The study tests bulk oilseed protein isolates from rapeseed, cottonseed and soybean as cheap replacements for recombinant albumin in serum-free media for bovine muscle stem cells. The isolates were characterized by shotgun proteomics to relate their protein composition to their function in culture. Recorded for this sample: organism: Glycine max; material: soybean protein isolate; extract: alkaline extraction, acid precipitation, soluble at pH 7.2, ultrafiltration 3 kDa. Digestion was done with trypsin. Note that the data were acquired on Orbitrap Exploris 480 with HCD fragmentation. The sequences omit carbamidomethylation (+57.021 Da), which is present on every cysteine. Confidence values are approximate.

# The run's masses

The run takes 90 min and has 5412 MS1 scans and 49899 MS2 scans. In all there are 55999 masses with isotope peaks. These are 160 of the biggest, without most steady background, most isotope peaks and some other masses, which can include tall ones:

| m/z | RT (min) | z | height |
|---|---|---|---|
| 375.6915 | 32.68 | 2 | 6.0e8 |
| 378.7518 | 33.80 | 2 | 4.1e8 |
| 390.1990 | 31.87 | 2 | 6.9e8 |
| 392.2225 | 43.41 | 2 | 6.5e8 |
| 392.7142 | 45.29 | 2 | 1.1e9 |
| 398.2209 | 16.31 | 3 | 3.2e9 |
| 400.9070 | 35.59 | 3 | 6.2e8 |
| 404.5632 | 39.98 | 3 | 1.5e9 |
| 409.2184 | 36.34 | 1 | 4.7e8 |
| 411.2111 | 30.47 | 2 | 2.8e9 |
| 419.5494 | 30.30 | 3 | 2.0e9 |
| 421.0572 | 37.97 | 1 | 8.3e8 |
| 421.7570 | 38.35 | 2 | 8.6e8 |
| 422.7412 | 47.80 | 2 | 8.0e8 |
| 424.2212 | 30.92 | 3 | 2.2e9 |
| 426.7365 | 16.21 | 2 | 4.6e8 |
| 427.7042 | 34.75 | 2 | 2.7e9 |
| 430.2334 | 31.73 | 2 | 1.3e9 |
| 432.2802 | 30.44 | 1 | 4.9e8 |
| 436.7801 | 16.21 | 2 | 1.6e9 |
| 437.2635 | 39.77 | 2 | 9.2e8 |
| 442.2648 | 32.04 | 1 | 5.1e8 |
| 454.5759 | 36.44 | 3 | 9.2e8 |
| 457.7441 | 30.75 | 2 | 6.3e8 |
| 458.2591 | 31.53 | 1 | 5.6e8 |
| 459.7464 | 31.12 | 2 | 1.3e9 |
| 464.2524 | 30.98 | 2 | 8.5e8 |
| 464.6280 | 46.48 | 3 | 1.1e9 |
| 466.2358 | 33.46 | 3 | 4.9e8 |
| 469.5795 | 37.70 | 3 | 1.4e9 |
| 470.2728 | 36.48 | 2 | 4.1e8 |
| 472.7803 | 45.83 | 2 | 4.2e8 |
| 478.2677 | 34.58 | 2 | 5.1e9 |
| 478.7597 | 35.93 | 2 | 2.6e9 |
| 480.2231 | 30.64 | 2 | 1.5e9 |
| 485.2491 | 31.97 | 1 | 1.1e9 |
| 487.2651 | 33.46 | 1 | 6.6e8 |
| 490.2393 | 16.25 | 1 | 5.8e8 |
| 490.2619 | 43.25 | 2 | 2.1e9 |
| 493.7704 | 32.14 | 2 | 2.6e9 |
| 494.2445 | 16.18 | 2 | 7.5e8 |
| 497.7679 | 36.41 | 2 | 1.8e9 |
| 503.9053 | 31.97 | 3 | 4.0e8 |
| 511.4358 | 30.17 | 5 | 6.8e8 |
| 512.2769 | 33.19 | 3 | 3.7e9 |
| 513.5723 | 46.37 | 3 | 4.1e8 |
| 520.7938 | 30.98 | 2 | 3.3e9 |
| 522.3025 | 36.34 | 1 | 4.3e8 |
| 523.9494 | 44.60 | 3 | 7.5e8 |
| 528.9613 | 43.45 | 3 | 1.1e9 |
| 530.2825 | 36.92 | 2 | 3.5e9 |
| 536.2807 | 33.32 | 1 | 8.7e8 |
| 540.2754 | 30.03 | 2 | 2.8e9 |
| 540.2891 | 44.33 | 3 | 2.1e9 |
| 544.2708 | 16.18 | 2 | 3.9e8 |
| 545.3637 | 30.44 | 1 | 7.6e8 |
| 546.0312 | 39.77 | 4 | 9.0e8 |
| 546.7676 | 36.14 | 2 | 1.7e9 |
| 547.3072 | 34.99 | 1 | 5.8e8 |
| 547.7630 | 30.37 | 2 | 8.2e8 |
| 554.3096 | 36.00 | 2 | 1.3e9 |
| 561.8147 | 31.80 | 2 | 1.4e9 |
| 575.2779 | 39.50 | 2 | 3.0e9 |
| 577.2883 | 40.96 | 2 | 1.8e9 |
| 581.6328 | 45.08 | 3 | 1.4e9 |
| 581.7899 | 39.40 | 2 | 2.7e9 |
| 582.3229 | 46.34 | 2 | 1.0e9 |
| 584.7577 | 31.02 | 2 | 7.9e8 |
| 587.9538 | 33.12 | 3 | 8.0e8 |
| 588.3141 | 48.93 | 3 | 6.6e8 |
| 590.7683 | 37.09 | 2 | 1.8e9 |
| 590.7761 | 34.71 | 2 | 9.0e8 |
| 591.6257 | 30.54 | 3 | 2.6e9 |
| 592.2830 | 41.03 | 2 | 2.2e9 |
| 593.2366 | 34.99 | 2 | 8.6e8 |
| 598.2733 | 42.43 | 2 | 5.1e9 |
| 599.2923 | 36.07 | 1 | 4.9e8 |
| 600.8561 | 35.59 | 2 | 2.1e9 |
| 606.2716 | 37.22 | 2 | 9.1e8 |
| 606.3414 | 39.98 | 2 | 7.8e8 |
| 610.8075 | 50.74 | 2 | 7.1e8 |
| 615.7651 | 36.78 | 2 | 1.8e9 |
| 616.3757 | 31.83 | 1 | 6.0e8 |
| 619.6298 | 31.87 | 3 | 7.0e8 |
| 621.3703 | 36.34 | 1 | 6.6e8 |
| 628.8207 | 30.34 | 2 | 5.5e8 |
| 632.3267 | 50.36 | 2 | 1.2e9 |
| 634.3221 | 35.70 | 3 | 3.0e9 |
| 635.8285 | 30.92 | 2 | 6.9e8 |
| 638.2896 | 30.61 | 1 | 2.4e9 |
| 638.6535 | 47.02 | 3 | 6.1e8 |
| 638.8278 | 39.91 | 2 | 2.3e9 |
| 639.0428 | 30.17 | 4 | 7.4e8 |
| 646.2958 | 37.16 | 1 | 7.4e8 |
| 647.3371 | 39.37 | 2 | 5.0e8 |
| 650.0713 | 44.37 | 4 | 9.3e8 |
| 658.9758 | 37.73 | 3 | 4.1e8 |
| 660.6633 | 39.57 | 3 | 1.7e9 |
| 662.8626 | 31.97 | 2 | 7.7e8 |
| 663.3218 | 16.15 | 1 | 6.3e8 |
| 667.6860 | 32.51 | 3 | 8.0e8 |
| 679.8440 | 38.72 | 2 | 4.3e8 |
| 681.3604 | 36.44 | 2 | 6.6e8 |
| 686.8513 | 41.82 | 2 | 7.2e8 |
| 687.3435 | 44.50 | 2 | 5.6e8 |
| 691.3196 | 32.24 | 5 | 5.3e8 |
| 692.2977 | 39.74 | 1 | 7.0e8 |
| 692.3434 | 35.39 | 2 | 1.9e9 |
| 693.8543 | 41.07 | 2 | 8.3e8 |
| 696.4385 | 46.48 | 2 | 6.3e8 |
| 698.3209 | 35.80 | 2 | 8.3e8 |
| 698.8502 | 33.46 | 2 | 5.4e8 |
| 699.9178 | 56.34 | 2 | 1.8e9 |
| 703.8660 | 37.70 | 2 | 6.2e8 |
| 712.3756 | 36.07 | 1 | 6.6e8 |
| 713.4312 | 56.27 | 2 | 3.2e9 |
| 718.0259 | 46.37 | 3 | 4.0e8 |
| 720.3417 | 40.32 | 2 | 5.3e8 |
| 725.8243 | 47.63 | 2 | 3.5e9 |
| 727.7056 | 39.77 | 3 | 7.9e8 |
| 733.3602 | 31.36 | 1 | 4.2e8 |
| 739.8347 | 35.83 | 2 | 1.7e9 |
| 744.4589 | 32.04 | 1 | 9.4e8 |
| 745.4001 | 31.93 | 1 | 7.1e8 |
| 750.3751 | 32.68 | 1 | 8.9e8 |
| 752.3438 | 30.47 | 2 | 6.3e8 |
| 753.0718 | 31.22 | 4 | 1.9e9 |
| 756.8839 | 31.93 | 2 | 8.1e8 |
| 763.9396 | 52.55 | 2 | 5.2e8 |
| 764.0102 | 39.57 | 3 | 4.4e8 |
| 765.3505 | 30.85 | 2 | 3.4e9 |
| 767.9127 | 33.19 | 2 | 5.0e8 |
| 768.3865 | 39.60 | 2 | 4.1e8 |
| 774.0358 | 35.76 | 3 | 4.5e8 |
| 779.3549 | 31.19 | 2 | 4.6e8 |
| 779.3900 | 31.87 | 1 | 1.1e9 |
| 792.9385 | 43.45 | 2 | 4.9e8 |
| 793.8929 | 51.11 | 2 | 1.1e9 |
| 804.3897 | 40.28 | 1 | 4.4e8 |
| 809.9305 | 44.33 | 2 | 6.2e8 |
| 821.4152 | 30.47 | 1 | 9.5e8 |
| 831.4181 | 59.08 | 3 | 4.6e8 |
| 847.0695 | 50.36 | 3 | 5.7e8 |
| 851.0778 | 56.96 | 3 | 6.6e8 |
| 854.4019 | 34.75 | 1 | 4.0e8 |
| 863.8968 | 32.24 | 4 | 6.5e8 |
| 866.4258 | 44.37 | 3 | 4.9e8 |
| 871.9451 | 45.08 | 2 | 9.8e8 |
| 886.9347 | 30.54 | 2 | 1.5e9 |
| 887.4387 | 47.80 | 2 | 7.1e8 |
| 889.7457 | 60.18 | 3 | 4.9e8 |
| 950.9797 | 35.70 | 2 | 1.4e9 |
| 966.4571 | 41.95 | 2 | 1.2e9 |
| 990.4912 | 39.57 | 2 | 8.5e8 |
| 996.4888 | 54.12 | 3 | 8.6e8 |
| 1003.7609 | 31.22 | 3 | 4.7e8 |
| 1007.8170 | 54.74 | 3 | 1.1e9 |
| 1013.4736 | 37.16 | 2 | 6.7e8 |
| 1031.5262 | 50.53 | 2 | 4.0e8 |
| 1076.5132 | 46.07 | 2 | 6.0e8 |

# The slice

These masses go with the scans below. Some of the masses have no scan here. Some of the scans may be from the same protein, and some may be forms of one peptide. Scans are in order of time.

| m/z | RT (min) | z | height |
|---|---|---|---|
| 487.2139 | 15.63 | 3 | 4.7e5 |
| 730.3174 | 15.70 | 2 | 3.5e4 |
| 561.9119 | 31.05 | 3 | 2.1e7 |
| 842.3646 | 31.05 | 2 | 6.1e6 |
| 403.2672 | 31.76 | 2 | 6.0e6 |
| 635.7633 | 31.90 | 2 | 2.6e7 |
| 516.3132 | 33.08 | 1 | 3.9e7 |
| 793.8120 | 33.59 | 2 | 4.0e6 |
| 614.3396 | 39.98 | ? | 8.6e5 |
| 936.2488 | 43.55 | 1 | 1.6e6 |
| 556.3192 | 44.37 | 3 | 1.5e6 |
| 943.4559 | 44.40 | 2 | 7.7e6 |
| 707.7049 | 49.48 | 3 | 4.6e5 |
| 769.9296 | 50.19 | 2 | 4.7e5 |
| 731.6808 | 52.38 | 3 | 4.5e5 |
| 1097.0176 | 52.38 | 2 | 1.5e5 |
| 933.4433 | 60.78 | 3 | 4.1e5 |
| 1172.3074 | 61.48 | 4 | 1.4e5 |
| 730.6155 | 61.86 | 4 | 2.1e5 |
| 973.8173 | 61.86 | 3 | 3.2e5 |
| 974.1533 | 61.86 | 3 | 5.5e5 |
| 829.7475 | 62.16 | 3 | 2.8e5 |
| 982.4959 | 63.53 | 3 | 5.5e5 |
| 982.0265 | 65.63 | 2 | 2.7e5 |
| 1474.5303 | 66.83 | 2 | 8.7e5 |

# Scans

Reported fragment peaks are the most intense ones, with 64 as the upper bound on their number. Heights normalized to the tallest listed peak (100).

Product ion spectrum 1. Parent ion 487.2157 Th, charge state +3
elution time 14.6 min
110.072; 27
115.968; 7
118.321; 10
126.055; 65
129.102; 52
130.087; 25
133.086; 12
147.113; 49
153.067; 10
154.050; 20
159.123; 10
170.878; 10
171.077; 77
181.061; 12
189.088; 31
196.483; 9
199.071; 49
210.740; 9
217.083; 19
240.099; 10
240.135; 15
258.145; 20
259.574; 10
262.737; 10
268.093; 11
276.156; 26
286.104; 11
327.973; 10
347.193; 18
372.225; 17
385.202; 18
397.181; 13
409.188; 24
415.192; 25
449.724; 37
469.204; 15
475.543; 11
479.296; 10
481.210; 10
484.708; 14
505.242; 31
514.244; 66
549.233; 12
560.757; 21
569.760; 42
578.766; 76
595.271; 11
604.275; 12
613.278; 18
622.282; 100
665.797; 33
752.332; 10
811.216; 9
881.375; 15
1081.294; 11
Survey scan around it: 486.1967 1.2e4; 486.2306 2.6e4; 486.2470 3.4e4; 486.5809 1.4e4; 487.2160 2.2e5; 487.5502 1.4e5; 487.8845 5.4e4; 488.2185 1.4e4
Candidate peptides:
* ESSEEEREHAEK (firm)
From: Ferritin-1, chloroplastic (P19976)
Peaks accounted for: 110.072 H immonium; 129.102 y1-H2O; 130.087 y1-NH3; 147.113 y1; 189.088 a2; 199.071 b2-H2O; 217.083 b2; 258.145 y2-H2O; 276.156 y2; 286.104 b3-H2O; 347.193 y3; 385.202 y6++; 415.192 y10+++; 449.724 y7++; 481.210 p-H2O+++; 505.242 y8-H2O++; 514.244 y8++; 569.760 y9-H2O++; 578.766 y9++; 613.278 y10-H2O++; 622.282 y10++; 665.797 y11++

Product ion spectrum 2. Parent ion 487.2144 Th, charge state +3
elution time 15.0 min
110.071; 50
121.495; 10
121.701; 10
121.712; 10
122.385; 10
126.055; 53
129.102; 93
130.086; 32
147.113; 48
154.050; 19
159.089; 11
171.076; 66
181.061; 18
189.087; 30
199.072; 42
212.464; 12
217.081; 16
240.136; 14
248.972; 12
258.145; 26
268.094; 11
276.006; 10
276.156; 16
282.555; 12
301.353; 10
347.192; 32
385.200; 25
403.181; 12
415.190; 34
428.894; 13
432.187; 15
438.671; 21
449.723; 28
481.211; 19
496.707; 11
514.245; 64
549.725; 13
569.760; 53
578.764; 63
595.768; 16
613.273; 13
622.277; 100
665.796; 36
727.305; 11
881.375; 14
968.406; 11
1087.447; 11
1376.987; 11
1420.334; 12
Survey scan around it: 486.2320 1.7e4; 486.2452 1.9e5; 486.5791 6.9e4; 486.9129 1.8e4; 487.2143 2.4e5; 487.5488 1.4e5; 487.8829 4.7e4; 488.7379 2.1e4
Same precursor as scan 1 and at about the same time. Shared peaks include scan 1's y3, y6++, y7++, y8++, y9++, y10++, y10+++ and y11++.
Candidate peptides:
* ESSEEEREHAEK (firm)
From: Ferritin-1, chloroplastic (P19976)
Peaks accounted for: 110.071 H immonium; 129.102 y1-H2O; 130.086 y1-NH3; 147.113 y1; 189.087 a2; 199.072 b2-H2O; 217.081 b2; 258.145 y2-H2O; 276.156 y2; 347.192 y3; 385.200 y6++; 415.190 y10+++; 449.723 y7++; 481.211 p-H2O+++; 514.245 y8++; 569.760 y9-H2O++; 578.764 y9++; 613.273 y10-H2O++; 622.277 y10++; 665.796 y11++

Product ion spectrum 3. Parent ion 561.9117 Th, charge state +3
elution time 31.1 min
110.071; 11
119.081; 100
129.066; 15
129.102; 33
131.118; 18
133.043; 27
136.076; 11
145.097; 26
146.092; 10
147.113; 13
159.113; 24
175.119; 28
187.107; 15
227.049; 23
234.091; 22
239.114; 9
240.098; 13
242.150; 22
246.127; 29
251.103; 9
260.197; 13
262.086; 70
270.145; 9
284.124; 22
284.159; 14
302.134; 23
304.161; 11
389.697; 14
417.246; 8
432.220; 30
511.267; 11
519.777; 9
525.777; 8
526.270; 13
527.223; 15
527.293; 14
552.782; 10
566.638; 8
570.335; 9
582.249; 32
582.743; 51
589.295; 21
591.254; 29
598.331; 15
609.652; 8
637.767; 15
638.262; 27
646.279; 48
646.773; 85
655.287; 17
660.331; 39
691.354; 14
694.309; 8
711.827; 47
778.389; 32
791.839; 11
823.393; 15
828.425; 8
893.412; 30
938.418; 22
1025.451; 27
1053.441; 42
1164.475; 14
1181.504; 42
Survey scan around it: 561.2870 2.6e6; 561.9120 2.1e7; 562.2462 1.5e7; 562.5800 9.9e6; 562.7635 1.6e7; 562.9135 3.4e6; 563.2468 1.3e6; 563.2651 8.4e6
Candidate peptides:
* TCLQQCDSMKQER (firm)
From: Cupin type-1 domain-containing protein (GLYMA_02G145700, I1JF86)
Peaks accounted for: 133.043 C(cam) immonium; 175.119 y1; 234.091 a2; 242.150 internal-LQ; 262.086 b2; 304.161 y2; 389.697 y6++; 432.220 y3; 527.223 y8++; 582.249 y9-H2O++; 582.743 y9-NH3++; 591.254 y9++; 646.279 y10-H2O++; 646.773 y10-NH3++; 655.287 y10++; 691.354 y5; 711.827 y11++; 778.389 y6; 791.839 y12++; 893.412 y7; 1053.441 y8; 1164.475 y9-NH3; 1181.504 y9
Likely interfering peptide: VSDYAGDAAQK, 2+, precursor 562.76. Ions: 147.113 y1; 187.107 b2; 302.134 b3; 417.246 y4; 589.295 y6; 660.331 y7; 823.393 y8; 938.418 y9; 1025.451 y10

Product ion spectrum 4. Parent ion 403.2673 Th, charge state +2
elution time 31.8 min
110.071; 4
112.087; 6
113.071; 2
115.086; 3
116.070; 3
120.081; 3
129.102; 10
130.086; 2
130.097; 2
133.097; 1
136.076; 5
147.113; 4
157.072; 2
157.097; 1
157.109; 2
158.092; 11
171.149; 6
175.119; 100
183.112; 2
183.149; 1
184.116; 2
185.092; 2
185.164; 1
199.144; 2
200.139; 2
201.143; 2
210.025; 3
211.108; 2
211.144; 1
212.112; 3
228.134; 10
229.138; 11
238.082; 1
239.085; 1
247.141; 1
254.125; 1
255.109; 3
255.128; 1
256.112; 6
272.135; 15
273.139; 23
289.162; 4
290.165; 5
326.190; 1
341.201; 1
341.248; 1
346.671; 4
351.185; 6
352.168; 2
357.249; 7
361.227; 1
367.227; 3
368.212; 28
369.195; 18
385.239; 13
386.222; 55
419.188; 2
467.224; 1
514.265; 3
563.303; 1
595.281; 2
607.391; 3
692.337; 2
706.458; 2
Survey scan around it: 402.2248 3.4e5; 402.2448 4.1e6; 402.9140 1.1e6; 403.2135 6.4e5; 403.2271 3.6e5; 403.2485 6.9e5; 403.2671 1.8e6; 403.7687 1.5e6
Candidate peptides:
* VVLHPIK (tentative)
From: Ferritin-1, chloroplastic (P19976), if the peptide is right
Peaks accounted for: 110.071 H immonium; 129.102 y1-H2O; 130.086 y1-NH3; 147.113 y1; 171.149 a2; 199.144 b2; 357.249 y3; 607.391 y5; 706.458 y6

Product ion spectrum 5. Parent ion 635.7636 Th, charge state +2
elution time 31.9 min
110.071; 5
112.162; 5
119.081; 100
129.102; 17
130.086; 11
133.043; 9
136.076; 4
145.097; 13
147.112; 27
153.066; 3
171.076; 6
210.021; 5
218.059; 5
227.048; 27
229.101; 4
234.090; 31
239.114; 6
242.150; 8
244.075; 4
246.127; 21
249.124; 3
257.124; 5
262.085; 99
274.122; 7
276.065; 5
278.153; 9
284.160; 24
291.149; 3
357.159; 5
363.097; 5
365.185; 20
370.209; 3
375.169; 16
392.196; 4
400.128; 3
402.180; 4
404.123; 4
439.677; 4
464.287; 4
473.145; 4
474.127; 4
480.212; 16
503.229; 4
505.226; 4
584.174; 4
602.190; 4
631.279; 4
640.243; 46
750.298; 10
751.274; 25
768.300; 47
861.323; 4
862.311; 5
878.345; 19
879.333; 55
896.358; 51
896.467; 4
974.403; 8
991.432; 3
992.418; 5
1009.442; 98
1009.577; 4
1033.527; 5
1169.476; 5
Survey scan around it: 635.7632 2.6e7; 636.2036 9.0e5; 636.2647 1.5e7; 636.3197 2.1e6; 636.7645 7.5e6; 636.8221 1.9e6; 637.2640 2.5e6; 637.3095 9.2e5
Compared with scan 3, the neutral mass is about 413.20 Da lighter. Shared peaks include that scan's b2. Shifted by that mass: that scan's y5 to 278.153 (y2 here), y6 to 365.185 (y3 here), y7 to 480.212 (y4 here), y8 to 640.243 (y5 here), y9 to 768.300 (y6 here).
Candidate peptides:
* TCLQQCDSMK (firm)
From: Cupin type-1 domain-containing protein (GLYMA_02G145700, I1JF86)
Peaks accounted for: 129.102 y1-H2O; 130.086 y1-NH3; 133.043 C(cam) immonium; 147.112 y1; 234.090 a2; 242.150 internal-LQ; 244.075 b2-H2O; 246.127 internal-CL-CO; 257.124 internal-QQ; 262.085 b2; 274.122 internal-CL; 276.065 internal-CD; 278.153 y2; 357.159 b3-H2O; 363.097 internal-CDS; 365.185 y3; 370.209 internal-LQQ; 375.169 b3; 402.180 internal-CLQ; 404.123 internal-QCD; 439.677 y7-H2O++; 480.212 y4; 503.229 b4; 505.226 y8++; 640.243 y5; 751.274 y6-NH3; 768.300 y6; 878.345 y7-H2O; 879.333 y7-NH3; 896.358 y7; 991.432 y8-H2O; 992.418 y8-NH3; 1009.442 y8; 1169.476 y9

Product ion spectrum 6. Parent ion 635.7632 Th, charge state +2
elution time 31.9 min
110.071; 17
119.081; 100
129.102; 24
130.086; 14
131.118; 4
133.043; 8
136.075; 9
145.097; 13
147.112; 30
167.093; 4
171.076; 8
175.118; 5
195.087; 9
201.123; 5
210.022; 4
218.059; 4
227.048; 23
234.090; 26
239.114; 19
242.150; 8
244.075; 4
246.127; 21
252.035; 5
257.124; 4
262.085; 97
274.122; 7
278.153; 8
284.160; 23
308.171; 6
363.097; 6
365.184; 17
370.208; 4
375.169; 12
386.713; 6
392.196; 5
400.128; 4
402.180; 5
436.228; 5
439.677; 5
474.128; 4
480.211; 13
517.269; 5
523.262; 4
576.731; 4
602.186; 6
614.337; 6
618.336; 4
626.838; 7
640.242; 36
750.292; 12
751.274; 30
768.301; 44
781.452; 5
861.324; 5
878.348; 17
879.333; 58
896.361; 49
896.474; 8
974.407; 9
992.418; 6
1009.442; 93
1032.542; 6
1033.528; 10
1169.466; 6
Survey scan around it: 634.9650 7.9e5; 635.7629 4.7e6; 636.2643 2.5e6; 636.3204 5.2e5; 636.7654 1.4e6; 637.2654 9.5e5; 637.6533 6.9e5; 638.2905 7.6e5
The same precursor as scan 5 and at about the same time. Recurring here: scan 5's y2, y3, y4, y5, y6, y7, y8 and y9.
Candidate peptides:
* TCLQQCDSMK (firm)
From: Cupin type-1 domain-containing protein (GLYMA_02G145700, I1JF86)
Peaks accounted for: 129.102 y1-H2O; 130.086 y1-NH3; 133.043 C(cam) immonium; 147.112 y1; 234.090 a2; 242.150 internal-LQ; 244.075 b2-H2O; 246.127 internal-CL-CO; 257.124 internal-QQ; 262.085 b2; 274.122 internal-CL; 278.153 y2; 363.097 internal-CDS; 365.184 y3; 370.208 internal-LQQ; 375.169 b3; 402.180 internal-CLQ; 439.677 y7-H2O++; 480.211 y4; 576.731 y9-NH3++; 640.242 y5; 750.292 y6-H2O; 751.274 y6-NH3; 768.301 y6; 878.348 y7-H2O; 879.333 y7-NH3; 896.361 y7; 992.418 y8-NH3; 1009.442 y8; 1169.466 y9

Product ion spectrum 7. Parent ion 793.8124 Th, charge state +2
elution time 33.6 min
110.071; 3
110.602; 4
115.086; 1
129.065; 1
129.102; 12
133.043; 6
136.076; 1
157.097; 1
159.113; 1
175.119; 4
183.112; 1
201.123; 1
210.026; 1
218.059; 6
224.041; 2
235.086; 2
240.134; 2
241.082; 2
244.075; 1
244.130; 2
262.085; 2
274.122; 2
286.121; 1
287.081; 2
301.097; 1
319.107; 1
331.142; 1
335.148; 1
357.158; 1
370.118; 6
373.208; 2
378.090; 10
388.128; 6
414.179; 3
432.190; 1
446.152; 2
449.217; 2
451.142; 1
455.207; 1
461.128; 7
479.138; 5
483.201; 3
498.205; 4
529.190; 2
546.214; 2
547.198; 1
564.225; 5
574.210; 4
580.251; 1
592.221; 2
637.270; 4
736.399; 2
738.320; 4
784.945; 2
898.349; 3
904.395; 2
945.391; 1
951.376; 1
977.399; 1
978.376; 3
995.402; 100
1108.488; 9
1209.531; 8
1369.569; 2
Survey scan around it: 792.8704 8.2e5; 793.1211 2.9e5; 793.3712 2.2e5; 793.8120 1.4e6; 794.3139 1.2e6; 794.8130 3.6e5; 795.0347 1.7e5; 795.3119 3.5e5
Candidate peptides:
* CGCTLPCTGGSTCR (firm)
From: Uncharacterized protein (GLYMA_18G157800, I1N1Y7)
Peaks accounted for: 133.043 a1; 175.119 y1; 218.059 b2; 244.075 internal-CT-H2O; 262.085 internal-CT; 301.097 internal-GCT-H2O; 319.107 internal-GCT; 335.148 y2; 378.090 b3; 432.190 internal-GCTL; 451.142 a4; 461.128 b4-H2O; 479.138 b4; 498.205 y9++; 564.225 a5; 574.210 b5-H2O; 580.251 y5; 592.221 b5; 637.270 y6; 738.320 y7; 898.349 y8; 977.399 y9-H2O; 978.376 y9-NH3; 995.402 y9; 1108.488 y10; 1209.531 y11; 1369.569 y12

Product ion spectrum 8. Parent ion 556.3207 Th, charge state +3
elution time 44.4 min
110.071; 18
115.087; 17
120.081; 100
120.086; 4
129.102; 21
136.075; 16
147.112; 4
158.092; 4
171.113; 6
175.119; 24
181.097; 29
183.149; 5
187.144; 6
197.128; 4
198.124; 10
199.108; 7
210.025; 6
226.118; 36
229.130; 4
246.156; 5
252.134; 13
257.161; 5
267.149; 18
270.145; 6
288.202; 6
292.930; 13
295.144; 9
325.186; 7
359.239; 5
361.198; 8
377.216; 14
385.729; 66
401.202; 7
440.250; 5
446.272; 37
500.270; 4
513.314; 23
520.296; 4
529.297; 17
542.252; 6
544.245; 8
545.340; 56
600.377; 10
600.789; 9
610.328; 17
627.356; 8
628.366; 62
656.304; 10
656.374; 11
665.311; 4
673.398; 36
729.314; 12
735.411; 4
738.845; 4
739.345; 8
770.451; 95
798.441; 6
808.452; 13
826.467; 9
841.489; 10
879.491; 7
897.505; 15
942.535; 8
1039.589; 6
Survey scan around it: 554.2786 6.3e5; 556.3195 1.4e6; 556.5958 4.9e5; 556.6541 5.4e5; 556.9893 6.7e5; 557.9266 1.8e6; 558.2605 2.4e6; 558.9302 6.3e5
Candidate peptides:
* KSELAVPTAPQVSLAR (firm)
From: Ferritin-1, chloroplastic (P19976)
Peaks accounted for: 158.092 y1-NH3; 171.113 internal-AV; 175.119 y1; 197.128 internal-VP; 198.124 b2-H2O; 199.108 b2-NH3; 226.118 internal-PQ; 229.130 y2-NH3; 246.156 y2; 252.134 internal-PTA-H2O; 270.145 internal-PTA; 325.186 internal-PQV; 359.239 y3; 377.216 y7-NH3++; 385.729 y7++; 401.202 internal-SELA; 440.250 b4-H2O; 446.272 y4; 520.296 y10++; 529.297 b5; 545.340 y5; 628.366 b6; 656.374 y6-NH3; 673.398 y6; 770.451 y7; 808.452 b8-H2O; 826.467 b8; 841.489 y8; 879.491 b9-H2O; 897.505 b9; 942.535 y9; 1039.589 y10

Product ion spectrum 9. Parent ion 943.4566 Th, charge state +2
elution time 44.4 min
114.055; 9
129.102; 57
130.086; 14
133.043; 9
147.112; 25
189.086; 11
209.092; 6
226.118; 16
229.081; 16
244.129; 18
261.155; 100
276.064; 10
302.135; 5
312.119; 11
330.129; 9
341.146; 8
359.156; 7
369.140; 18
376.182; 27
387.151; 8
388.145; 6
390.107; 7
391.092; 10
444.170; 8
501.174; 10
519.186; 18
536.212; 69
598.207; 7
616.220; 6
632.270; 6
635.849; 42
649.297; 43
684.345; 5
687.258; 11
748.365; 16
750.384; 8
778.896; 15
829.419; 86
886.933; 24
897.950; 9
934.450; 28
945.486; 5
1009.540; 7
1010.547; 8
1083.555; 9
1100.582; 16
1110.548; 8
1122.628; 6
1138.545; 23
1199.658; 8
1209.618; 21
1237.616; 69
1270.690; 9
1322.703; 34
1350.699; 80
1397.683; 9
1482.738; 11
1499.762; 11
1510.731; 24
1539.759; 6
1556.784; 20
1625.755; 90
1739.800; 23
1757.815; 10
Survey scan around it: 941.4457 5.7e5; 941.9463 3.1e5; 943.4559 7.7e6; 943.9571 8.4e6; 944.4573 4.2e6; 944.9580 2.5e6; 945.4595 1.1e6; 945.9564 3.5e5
Candidate peptides:
* (+42.01)-ADTGGGDAVRPVVICDNK (firm)
From: Uncharacterized protein (GLYMA_18G157800, I1N1Y7)
Peaks accounted for: 114.055 b1; 129.102 y1-H2O; 130.086 y1-NH3; 133.043 C(cam) immonium; 147.112 y1; 229.081 b2; 244.129 y2-NH3; 261.155 y2; 276.064 internal-CD; 302.135 a3; 312.119 b3-H2O; 330.129 b3; 359.156 y3-NH3; 369.140 b4-H2O; 376.182 y3; 387.151 b4; 390.107 internal-CDN; 444.170 b5; 519.186 y4-NH3; 536.212 y4; 598.207 b7-H2O; 616.220 b7; 632.270 y5-NH3; 635.849 y11++; 649.297 y5; 687.258 b8; 748.365 y6; 750.384 y14++; 778.896 y15++; 829.419 y16++; 886.933 y17++; 934.450 p-H2O++; 1083.555 y9-NH3; 1100.582 y9; 1110.548 a12; 1138.545 b12; 1199.658 y10; 1209.618 a13; 1237.616 b13; 1270.690 y11; 1322.703 a14; 1350.699 b14; 1482.738 y14-NH3; 1499.762 y14; 1510.731 b15; 1539.759 y15-NH3; 1556.784 y15; 1625.755 b16; 1739.800 b17

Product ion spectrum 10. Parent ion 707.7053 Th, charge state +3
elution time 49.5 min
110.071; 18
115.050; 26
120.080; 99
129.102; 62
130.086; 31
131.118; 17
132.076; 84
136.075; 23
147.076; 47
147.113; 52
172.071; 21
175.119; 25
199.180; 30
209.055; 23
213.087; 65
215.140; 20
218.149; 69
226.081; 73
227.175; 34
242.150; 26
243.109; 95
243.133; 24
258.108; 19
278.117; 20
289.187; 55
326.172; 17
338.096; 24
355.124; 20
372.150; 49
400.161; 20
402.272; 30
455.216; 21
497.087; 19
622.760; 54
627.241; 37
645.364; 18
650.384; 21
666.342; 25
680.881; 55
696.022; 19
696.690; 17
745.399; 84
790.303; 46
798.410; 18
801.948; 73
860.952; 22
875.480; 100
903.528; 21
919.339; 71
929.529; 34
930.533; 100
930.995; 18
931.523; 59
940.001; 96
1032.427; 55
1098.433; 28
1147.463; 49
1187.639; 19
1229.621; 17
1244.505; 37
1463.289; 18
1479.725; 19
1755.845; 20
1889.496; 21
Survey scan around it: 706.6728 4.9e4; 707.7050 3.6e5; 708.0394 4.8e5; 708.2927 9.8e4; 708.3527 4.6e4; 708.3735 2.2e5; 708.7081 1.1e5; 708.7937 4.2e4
Candidate peptides:
* NQEFIEATREPGVTFLAAK (firm)
From: Aspartic proteinase (SOYAP1, A0A0R0FFL6)
Peaks accounted for: 120.080 F immonium; 129.102 y1-H2O; 130.086 y1-NH3; 147.113 y1; 215.140 internal-IE-CO; 218.149 y2; 226.081 b2-NH3; 243.109 b2; 243.133 internal-IE; 258.108 internal-QE; 289.187 y3; 355.124 b3-NH3; 372.150 b3; 402.272 y4; 645.364 y12++; 650.384 y6; 680.881 y13++; 745.399 y14++; 801.948 y15++; 875.480 y16++; 903.528 y9; 930.995 y17-H2O++; 940.001 y17++

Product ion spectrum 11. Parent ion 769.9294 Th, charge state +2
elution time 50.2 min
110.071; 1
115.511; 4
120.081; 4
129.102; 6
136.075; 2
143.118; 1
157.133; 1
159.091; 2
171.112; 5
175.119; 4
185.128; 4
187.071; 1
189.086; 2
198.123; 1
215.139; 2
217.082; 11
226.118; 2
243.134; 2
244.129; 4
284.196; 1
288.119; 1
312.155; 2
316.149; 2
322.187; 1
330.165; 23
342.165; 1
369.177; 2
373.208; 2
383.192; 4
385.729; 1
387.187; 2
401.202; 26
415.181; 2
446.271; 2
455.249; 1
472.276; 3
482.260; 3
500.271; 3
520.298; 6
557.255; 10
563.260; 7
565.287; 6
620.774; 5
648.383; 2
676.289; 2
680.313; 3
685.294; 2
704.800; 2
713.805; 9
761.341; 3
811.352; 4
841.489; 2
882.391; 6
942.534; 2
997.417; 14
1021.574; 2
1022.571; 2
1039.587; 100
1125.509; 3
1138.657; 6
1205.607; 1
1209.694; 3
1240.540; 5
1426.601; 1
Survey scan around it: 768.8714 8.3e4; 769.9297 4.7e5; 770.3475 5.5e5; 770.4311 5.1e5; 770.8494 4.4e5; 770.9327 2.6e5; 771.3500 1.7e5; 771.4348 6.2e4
Compared with scan 8, this peptide measures about 128.10 Da lighter. The peaks in common include that scan's y1, y4, y7++, y8, y9, y10 and y10++. Shifted by that mass: scan 8's b5 to 401.202 (b4 here), b6 to 500.271 (b5 here).
Candidate peptides:
* SELAVPTAPQVSLAR (firm)
From: Ferritin-1, chloroplastic (P19976)
Peaks accounted for: 143.118 internal-AV-CO; 157.133 internal-LA-CO; 171.112 internal-AV; 175.119 y1; 185.128 internal-LA; 189.086 a2; 198.123 internal-PQ-CO; 215.139 internal-EL-CO; 217.082 b2; 226.118 internal-PQ; 243.134 internal-EL; 284.196 internal-LAV; 312.155 b3-H2O; 330.165 b3; 373.208 a4; 383.192 b4-H2O; 385.729 y7++; 401.202 b4; 446.271 y4; 472.276 a5; 482.260 b5-H2O; 500.271 b5; 520.298 y10++; 841.489 y8; 942.534 y9; 1021.574 y10-H2O; 1022.571 y10-H2O iso1; 1039.587 y10; 1138.657 y11; 1209.694 y12

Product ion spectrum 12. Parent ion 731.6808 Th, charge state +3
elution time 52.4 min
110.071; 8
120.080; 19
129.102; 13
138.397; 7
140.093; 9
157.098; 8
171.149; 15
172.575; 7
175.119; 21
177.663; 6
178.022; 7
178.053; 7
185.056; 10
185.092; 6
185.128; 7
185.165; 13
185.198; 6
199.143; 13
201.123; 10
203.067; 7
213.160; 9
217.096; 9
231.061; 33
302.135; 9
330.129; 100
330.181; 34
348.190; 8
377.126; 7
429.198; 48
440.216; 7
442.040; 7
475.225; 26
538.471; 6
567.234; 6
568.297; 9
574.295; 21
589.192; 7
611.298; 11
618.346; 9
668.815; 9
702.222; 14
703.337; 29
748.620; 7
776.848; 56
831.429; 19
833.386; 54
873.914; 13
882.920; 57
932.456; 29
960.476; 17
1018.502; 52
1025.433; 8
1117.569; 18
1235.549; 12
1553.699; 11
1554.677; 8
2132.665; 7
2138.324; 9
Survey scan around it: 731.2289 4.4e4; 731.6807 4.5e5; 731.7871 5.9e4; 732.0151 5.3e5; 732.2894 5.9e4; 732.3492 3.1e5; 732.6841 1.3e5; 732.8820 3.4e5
Candidate peptides:
* DDVVVLSEDNFEKEVGQDR (firm)
From: protein disulfide-isomerase (LOC100037471, A0A368UIF8)
Peaks accounted for: 120.080 F immonium; 129.102 internal-VG-CO; 157.098 internal-VG; 171.149 internal-VV-CO; 175.119 y1; 185.165 internal-VL-CO; 199.143 internal-VV; 201.123 internal-LS; 203.067 a2; 213.160 internal-VL; 231.061 b2; 302.135 a3; 330.129 b3; 429.198 b4; 475.225 y4; 574.295 y5; 611.298 y10++; 668.815 y11++; 703.337 y6; 776.848 y13++; 831.429 y7; 833.386 y14++; 873.914 y15-H2O++; 882.920 y15++; 932.456 y16++; 960.476 y8

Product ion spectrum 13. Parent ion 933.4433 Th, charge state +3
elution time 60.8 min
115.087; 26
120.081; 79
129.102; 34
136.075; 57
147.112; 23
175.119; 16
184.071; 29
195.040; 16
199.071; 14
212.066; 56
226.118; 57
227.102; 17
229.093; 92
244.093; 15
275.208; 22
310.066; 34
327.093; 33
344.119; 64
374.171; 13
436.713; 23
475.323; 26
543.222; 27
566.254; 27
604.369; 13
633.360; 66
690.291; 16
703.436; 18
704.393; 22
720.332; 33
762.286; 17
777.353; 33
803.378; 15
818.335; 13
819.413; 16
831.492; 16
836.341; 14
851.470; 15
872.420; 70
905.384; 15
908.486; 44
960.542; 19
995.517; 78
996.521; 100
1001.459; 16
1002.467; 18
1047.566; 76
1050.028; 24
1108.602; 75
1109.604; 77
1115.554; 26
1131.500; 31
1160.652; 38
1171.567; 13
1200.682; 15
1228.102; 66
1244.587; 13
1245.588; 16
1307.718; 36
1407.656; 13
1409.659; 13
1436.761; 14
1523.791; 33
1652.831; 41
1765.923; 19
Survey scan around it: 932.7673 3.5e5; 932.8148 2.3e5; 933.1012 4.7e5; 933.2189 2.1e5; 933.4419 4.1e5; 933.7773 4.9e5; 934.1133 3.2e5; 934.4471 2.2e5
Candidate peptides:
* NNDPQMADFIESEFLSEQVESIKK (firm)
From: Ferritin-1, chloroplastic (P19976)
Peaks accounted for: 120.081 F immonium; 129.102 y1-H2O; 147.112 y1; 212.066 b2-NH3; 229.093 b2; 275.208 y2; 327.093 b3-NH3; 344.119 b3; 475.323 y4; 543.222 internal-PQMAD; 604.369 y5; 690.291 internal-PQMADF; 703.436 y6; 831.492 y7; 960.542 y8; 1047.566 y9; 1050.028 y18++; 1115.554 y19++; 1160.652 y10; 1228.102 y21++; 1307.718 y11; 1436.761 y12; 1523.791 y13; 1652.831 y14; 1765.923 y15

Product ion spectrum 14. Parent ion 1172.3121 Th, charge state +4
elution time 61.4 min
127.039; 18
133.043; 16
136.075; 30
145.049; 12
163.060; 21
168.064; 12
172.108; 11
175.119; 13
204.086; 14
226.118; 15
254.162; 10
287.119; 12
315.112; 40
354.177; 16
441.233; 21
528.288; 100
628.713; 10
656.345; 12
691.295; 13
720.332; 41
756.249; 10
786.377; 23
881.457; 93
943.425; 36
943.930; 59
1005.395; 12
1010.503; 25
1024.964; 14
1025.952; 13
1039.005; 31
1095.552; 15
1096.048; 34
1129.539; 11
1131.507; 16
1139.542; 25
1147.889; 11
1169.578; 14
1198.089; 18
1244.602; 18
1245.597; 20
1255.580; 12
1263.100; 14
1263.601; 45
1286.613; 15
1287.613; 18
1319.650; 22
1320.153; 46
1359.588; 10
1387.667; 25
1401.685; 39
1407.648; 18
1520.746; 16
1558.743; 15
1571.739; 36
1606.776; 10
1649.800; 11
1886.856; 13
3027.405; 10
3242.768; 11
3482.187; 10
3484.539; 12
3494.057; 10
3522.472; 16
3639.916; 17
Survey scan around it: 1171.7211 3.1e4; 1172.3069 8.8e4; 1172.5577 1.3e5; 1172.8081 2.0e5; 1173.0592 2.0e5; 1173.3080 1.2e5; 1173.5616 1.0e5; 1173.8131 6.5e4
Candidate peptides: none found

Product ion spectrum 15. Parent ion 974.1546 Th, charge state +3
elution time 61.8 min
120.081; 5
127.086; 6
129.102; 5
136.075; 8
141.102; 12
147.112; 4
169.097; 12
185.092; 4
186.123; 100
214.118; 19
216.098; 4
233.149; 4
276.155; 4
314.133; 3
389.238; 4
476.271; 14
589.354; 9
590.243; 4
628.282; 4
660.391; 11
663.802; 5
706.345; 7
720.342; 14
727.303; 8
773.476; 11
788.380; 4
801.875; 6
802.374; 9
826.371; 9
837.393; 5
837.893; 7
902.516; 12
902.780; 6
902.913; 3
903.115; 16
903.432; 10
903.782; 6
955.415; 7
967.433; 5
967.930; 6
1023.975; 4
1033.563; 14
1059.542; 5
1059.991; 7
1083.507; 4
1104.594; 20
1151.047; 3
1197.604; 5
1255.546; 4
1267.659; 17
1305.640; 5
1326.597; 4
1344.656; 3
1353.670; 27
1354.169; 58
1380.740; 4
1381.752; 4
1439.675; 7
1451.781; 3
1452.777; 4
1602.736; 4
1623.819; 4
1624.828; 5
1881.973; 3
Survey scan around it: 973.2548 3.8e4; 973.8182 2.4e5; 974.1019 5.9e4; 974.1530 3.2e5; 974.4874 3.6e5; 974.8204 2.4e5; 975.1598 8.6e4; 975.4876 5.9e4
Candidate peptides:
* NVPSEFEHVEKGDALYAMELALSLEK at M+1 (firm)
From: a variant or close relative of Ferritin-1, chloroplastic (P19976)
Peaks accounted for: 120.081 F immonium; 129.102 y1-H2O; 136.075 Y immonium; 147.112 y1; 185.092 internal-PS; 186.123 a2; 214.118 b2; 276.155 y2; 314.133 internal-PSE; 389.238 y3; 476.271 y4; 589.354 y5; 590.243 internal-PSEFE; 660.391 y6; 727.303 internal-PSEFEH; 773.476 y7; 902.516 y8; 902.780 y24+++; 903.115 y24+++ iso1; 1033.563 y9; 1104.594 y10; 1267.659 y11; 1344.656 y24-H2O++; 1380.740 y12; 1381.752 y12 iso1; 1451.781 y13; 1452.777 y13 iso1; 1623.819 y15; 1624.828 y15 iso1

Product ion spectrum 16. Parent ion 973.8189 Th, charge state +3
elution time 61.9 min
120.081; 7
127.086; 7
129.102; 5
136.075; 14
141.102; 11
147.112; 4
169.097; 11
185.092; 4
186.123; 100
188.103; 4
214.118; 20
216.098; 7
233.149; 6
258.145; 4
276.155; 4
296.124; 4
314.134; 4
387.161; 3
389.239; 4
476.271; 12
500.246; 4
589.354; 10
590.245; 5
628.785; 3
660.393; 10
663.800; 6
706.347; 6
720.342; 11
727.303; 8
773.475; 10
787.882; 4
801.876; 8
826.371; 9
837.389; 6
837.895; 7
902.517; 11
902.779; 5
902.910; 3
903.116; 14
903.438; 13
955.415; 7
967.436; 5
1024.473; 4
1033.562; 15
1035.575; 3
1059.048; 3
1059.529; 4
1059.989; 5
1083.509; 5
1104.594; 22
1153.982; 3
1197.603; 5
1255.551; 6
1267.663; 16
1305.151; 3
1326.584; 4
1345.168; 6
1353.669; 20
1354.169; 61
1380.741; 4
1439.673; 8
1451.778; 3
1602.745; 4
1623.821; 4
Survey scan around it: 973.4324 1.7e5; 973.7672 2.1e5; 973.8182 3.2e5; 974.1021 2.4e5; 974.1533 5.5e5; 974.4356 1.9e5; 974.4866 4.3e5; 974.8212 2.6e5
Candidate peptides:
* NVPSEFEHVEKGDALYAMELALSLEK (firm)
From: a variant or close relative of Ferritin-1, chloroplastic (P19976)
Peaks accounted for: 120.081 F immonium; 129.102 y1-H2O; 136.075 Y immonium; 147.112 y1; 185.092 internal-PS; 186.123 a2; 214.118 b2; 258.145 y2-H2O; 276.155 y2; 296.124 internal-PSE-H2O; 314.134 internal-PSE; 389.239 y3; 476.271 y4; 589.354 y5; 590.245 internal-PSEFE; 660.393 y6; 727.303 internal-PSEFEH; 773.475 y7; 902.517 y8; 902.779 y24+++; 903.116 y24+++ iso1; 1033.562 y9; 1059.048 y19++; 1104.594 y10; 1267.663 y11; 1305.151 y23++; 1380.741 y12; 1451.778 y13; 1623.821 y15

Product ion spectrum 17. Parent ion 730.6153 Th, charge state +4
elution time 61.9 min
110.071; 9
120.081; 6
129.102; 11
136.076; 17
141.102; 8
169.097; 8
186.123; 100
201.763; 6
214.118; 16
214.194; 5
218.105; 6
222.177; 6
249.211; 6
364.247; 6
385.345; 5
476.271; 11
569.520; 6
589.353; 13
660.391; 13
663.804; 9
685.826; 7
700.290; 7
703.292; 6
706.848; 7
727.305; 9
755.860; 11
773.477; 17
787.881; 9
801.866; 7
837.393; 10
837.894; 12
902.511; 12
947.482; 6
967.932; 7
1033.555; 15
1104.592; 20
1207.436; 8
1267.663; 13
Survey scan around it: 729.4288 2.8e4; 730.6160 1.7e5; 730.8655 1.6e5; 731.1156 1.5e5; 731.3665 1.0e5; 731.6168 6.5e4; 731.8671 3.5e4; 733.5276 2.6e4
The same neutral mass as scan 16, at another charge and at about the same time. Recurring here: scan 16's y4, y5, y6, y7, y8, y9, y10 and y11.
Candidate peptides:
* NVPSEFEHVEKGDALYAMELALSLEK (good)
From: a variant or close relative of Ferritin-1, chloroplastic (P19976)
Peaks accounted for: 110.071 H immonium; 120.081 F immonium; 129.102 y1-H2O; 136.076 Y immonium; 186.123 a2; 214.118 b2; 476.271 y4; 589.353 y5; 660.391 y6; 727.305 internal-PSEFEH; 773.477 y7; 902.511 y8; 1033.555 y9; 1104.592 y10; 1267.663 y11

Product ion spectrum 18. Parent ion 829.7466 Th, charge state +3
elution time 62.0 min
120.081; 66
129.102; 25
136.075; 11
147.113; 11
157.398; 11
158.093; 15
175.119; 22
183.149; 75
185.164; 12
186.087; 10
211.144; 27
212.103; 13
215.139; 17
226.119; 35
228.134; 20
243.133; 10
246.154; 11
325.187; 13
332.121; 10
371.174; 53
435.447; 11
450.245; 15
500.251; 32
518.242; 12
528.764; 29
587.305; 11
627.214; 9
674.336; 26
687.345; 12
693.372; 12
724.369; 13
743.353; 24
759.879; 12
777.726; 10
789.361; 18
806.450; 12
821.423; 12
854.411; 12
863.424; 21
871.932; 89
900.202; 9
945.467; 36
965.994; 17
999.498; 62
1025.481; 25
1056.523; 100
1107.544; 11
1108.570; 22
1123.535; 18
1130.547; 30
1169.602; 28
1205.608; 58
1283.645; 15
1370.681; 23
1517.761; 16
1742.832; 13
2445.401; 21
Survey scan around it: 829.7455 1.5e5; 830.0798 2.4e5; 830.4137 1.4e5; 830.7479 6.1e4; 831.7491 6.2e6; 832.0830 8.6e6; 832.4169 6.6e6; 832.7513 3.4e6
Candidate peptides:
* GGIPICFPQFSNLGPLDSHGFAR (firm)
From: glucose-6-phosphate 1-epimerase (LOC100787970, C6T8J1)
Peaks accounted for: 120.081 F immonium; 158.093 y1-NH3; 175.119 y1; 183.149 internal-IP-CO; 211.144 internal-IP; 226.119 internal-PQ; 228.134 b3; 246.154 y2; 325.187 b4; 371.174 internal-PIC; 450.245 y4; 500.251 y9++; 518.242 internal-PICF; 528.764 y10++; 587.305 y5; 674.336 y6; 687.345 internal-PQFSNL; 743.353 internal-PICFPQ; 789.361 y7; 863.424 y16-NH3++; 871.932 y16++; 945.467 y17++; 999.498 y9; 1025.481 y18++; 1056.523 y10; 1130.547 y20++; 1169.602 y11; 1283.645 y12; 1370.681 y13

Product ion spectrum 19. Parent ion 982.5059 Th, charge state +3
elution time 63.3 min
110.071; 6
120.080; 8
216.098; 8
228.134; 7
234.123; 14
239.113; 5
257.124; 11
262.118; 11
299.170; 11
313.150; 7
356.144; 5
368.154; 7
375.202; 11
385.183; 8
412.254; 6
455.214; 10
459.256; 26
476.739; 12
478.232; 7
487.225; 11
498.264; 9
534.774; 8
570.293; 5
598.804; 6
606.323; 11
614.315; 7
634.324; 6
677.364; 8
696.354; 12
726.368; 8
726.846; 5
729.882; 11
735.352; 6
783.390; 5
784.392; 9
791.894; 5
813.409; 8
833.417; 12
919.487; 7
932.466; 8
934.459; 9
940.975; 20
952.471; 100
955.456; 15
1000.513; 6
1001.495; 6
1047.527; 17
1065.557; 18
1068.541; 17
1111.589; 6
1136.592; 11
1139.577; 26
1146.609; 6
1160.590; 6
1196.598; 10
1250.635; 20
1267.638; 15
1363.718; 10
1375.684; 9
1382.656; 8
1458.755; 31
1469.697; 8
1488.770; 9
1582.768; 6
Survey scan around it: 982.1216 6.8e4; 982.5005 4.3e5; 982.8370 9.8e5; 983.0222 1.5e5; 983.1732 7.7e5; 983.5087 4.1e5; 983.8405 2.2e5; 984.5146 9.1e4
Candidate peptides: unassigned

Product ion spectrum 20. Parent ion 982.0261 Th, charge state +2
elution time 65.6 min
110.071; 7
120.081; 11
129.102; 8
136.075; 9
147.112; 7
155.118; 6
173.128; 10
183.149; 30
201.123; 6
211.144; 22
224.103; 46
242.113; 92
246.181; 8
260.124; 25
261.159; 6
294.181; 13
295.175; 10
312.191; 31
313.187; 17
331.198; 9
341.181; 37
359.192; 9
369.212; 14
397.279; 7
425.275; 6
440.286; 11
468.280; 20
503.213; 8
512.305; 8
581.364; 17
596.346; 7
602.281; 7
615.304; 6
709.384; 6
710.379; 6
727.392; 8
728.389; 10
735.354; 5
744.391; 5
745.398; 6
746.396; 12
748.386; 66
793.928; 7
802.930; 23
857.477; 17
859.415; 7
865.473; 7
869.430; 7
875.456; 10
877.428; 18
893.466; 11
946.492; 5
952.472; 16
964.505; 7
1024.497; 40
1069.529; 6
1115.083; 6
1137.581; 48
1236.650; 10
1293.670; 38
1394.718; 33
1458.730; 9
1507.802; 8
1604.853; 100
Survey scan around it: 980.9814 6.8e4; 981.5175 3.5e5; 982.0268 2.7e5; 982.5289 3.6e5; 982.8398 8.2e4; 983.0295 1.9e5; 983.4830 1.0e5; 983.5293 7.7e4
Candidate peptides:
* ASTVPLTGVIFEPFEEVK (firm)
From: Ferritin-1, chloroplastic (P19976)
Peaks accounted for: 120.081 F immonium; 129.102 y1-H2O; 147.112 y1; 173.128 internal-TV-CO; 183.149 internal-PL-CO; 201.123 internal-TV; 211.144 internal-PL; 242.113 b3-H2O; 246.181 y2; 260.124 b3; 261.159 internal-IF; 294.181 internal-PLT-H2O; 312.191 internal-PLT; 331.198 a4; 341.181 b4-H2O; 359.192 b4; 369.212 internal-PLTG; 468.280 internal-PLTGV; 503.213 internal-EPFE; 581.364 internal-PLTGVI; 602.281 internal-PFEEV; 709.384 b8-H2O; 727.392 b8; 745.398 y13-H2O++; 748.386 y6; 793.928 y14-H2O++; 802.930 y14++; 859.415 y7-H2O; 877.428 y7; 1024.497 y8; 1137.581 y9; 1236.650 y10; 1293.670 y11; 1394.718 y12; 1507.802 y13; 1604.853 y14

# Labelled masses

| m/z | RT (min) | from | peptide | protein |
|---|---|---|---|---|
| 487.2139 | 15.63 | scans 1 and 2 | ESSEEEREHAEK | Ferritin-1, chloroplastic (P19976) |
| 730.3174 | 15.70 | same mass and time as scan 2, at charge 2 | ESSEEEREHAEK | Ferritin-1, chloroplastic (P19976) |
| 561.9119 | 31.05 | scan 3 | TCLQQCDSMKQER | Cupin type-1 domain-containing protein (I1JF86) |
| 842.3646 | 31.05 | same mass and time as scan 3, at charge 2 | TCLQQCDSMKQER | Cupin type-1 domain-containing protein (I1JF86) |
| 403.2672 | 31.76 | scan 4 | VVLHPIK (only a guess) | Ferritin-1, chloroplastic (P19976), if the peptide is right |
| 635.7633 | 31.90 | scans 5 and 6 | TCLQQCDSMK | Cupin type-1 domain-containing protein (I1JF86) |
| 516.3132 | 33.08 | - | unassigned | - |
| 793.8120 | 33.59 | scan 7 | CGCTLPCTGGSTCR | Uncharacterized protein (I1N1Y7) |
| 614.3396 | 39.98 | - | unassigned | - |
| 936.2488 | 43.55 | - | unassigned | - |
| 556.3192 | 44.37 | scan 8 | KSELAVPTAPQVSLAR | Ferritin-1, chloroplastic (P19976) |
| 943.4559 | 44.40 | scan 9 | (+42.01)-ADTGGGDAVRPVVICDNK | Uncharacterized protein (I1N1Y7) |
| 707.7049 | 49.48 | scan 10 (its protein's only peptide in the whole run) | NQEFIEATREPGVTFLAAK | SOYAP1 (rests on one peptide) |
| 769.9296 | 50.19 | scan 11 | SELAVPTAPQVSLAR | Ferritin-1, chloroplastic (P19976) |
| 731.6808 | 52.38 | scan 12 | DDVVVLSEDNFEKEVGQDR | protein disulfide-isomerase (A0A368UIF8) |
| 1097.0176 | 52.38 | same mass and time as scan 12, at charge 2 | DDVVVLSEDNFEKEVGQDR | protein disulfide-isomerase (A0A368UIF8) |
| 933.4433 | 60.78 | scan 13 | NNDPQMADFIESEFLSEQVESIKK | Ferritin-1, chloroplastic (P19976) |
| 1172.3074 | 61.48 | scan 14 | unassigned | - |
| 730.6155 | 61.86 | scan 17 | NVPSEFEHVEKGDALYAMELALSLEK | a variant or close relative of Ferritin-1, chloroplastic (P19976) |
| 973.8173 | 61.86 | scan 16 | NVPSEFEHVEKGDALYAMELALSLEK | a variant or close relative of Ferritin-1, chloroplastic (P19976) |
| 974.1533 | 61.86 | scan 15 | NVPSEFEHVEKGDALYAMELALSLEK at M+1 | a variant or close relative of Ferritin-1, chloroplastic (P19976) |
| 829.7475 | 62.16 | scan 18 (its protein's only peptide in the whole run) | GGIPICFPQFSNLGPLDSHGFAR | glucose-6-phosphate 1-epimerase (C6T8J1) (rests on one peptide) |
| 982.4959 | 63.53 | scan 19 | unassigned | - |
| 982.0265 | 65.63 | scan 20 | ASTVPLTGVIFEPFEEVK | Ferritin-1, chloroplastic (P19976) |
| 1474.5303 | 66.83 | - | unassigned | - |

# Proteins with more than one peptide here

- Scans 1, 2, 8, 11, 13, 15, 16, 17 and 20: 6 peptides of Ferritin-1, chloroplastic (P19976) or of its close relatives. Scan 4 may belong here too.
- Scans 3, 5 and 6: 2 peptides of Cupin type-1 domain-containing protein (GLYMA_02G145700, I1JF86). These scans cover residues 76-88 of its 506 residues.
- Scans 7 and 9: 2 peptides of Uncharacterized protein (GLYMA_18G157800, I1N1Y7). These scans cover residues 2-33 of its 90 residues.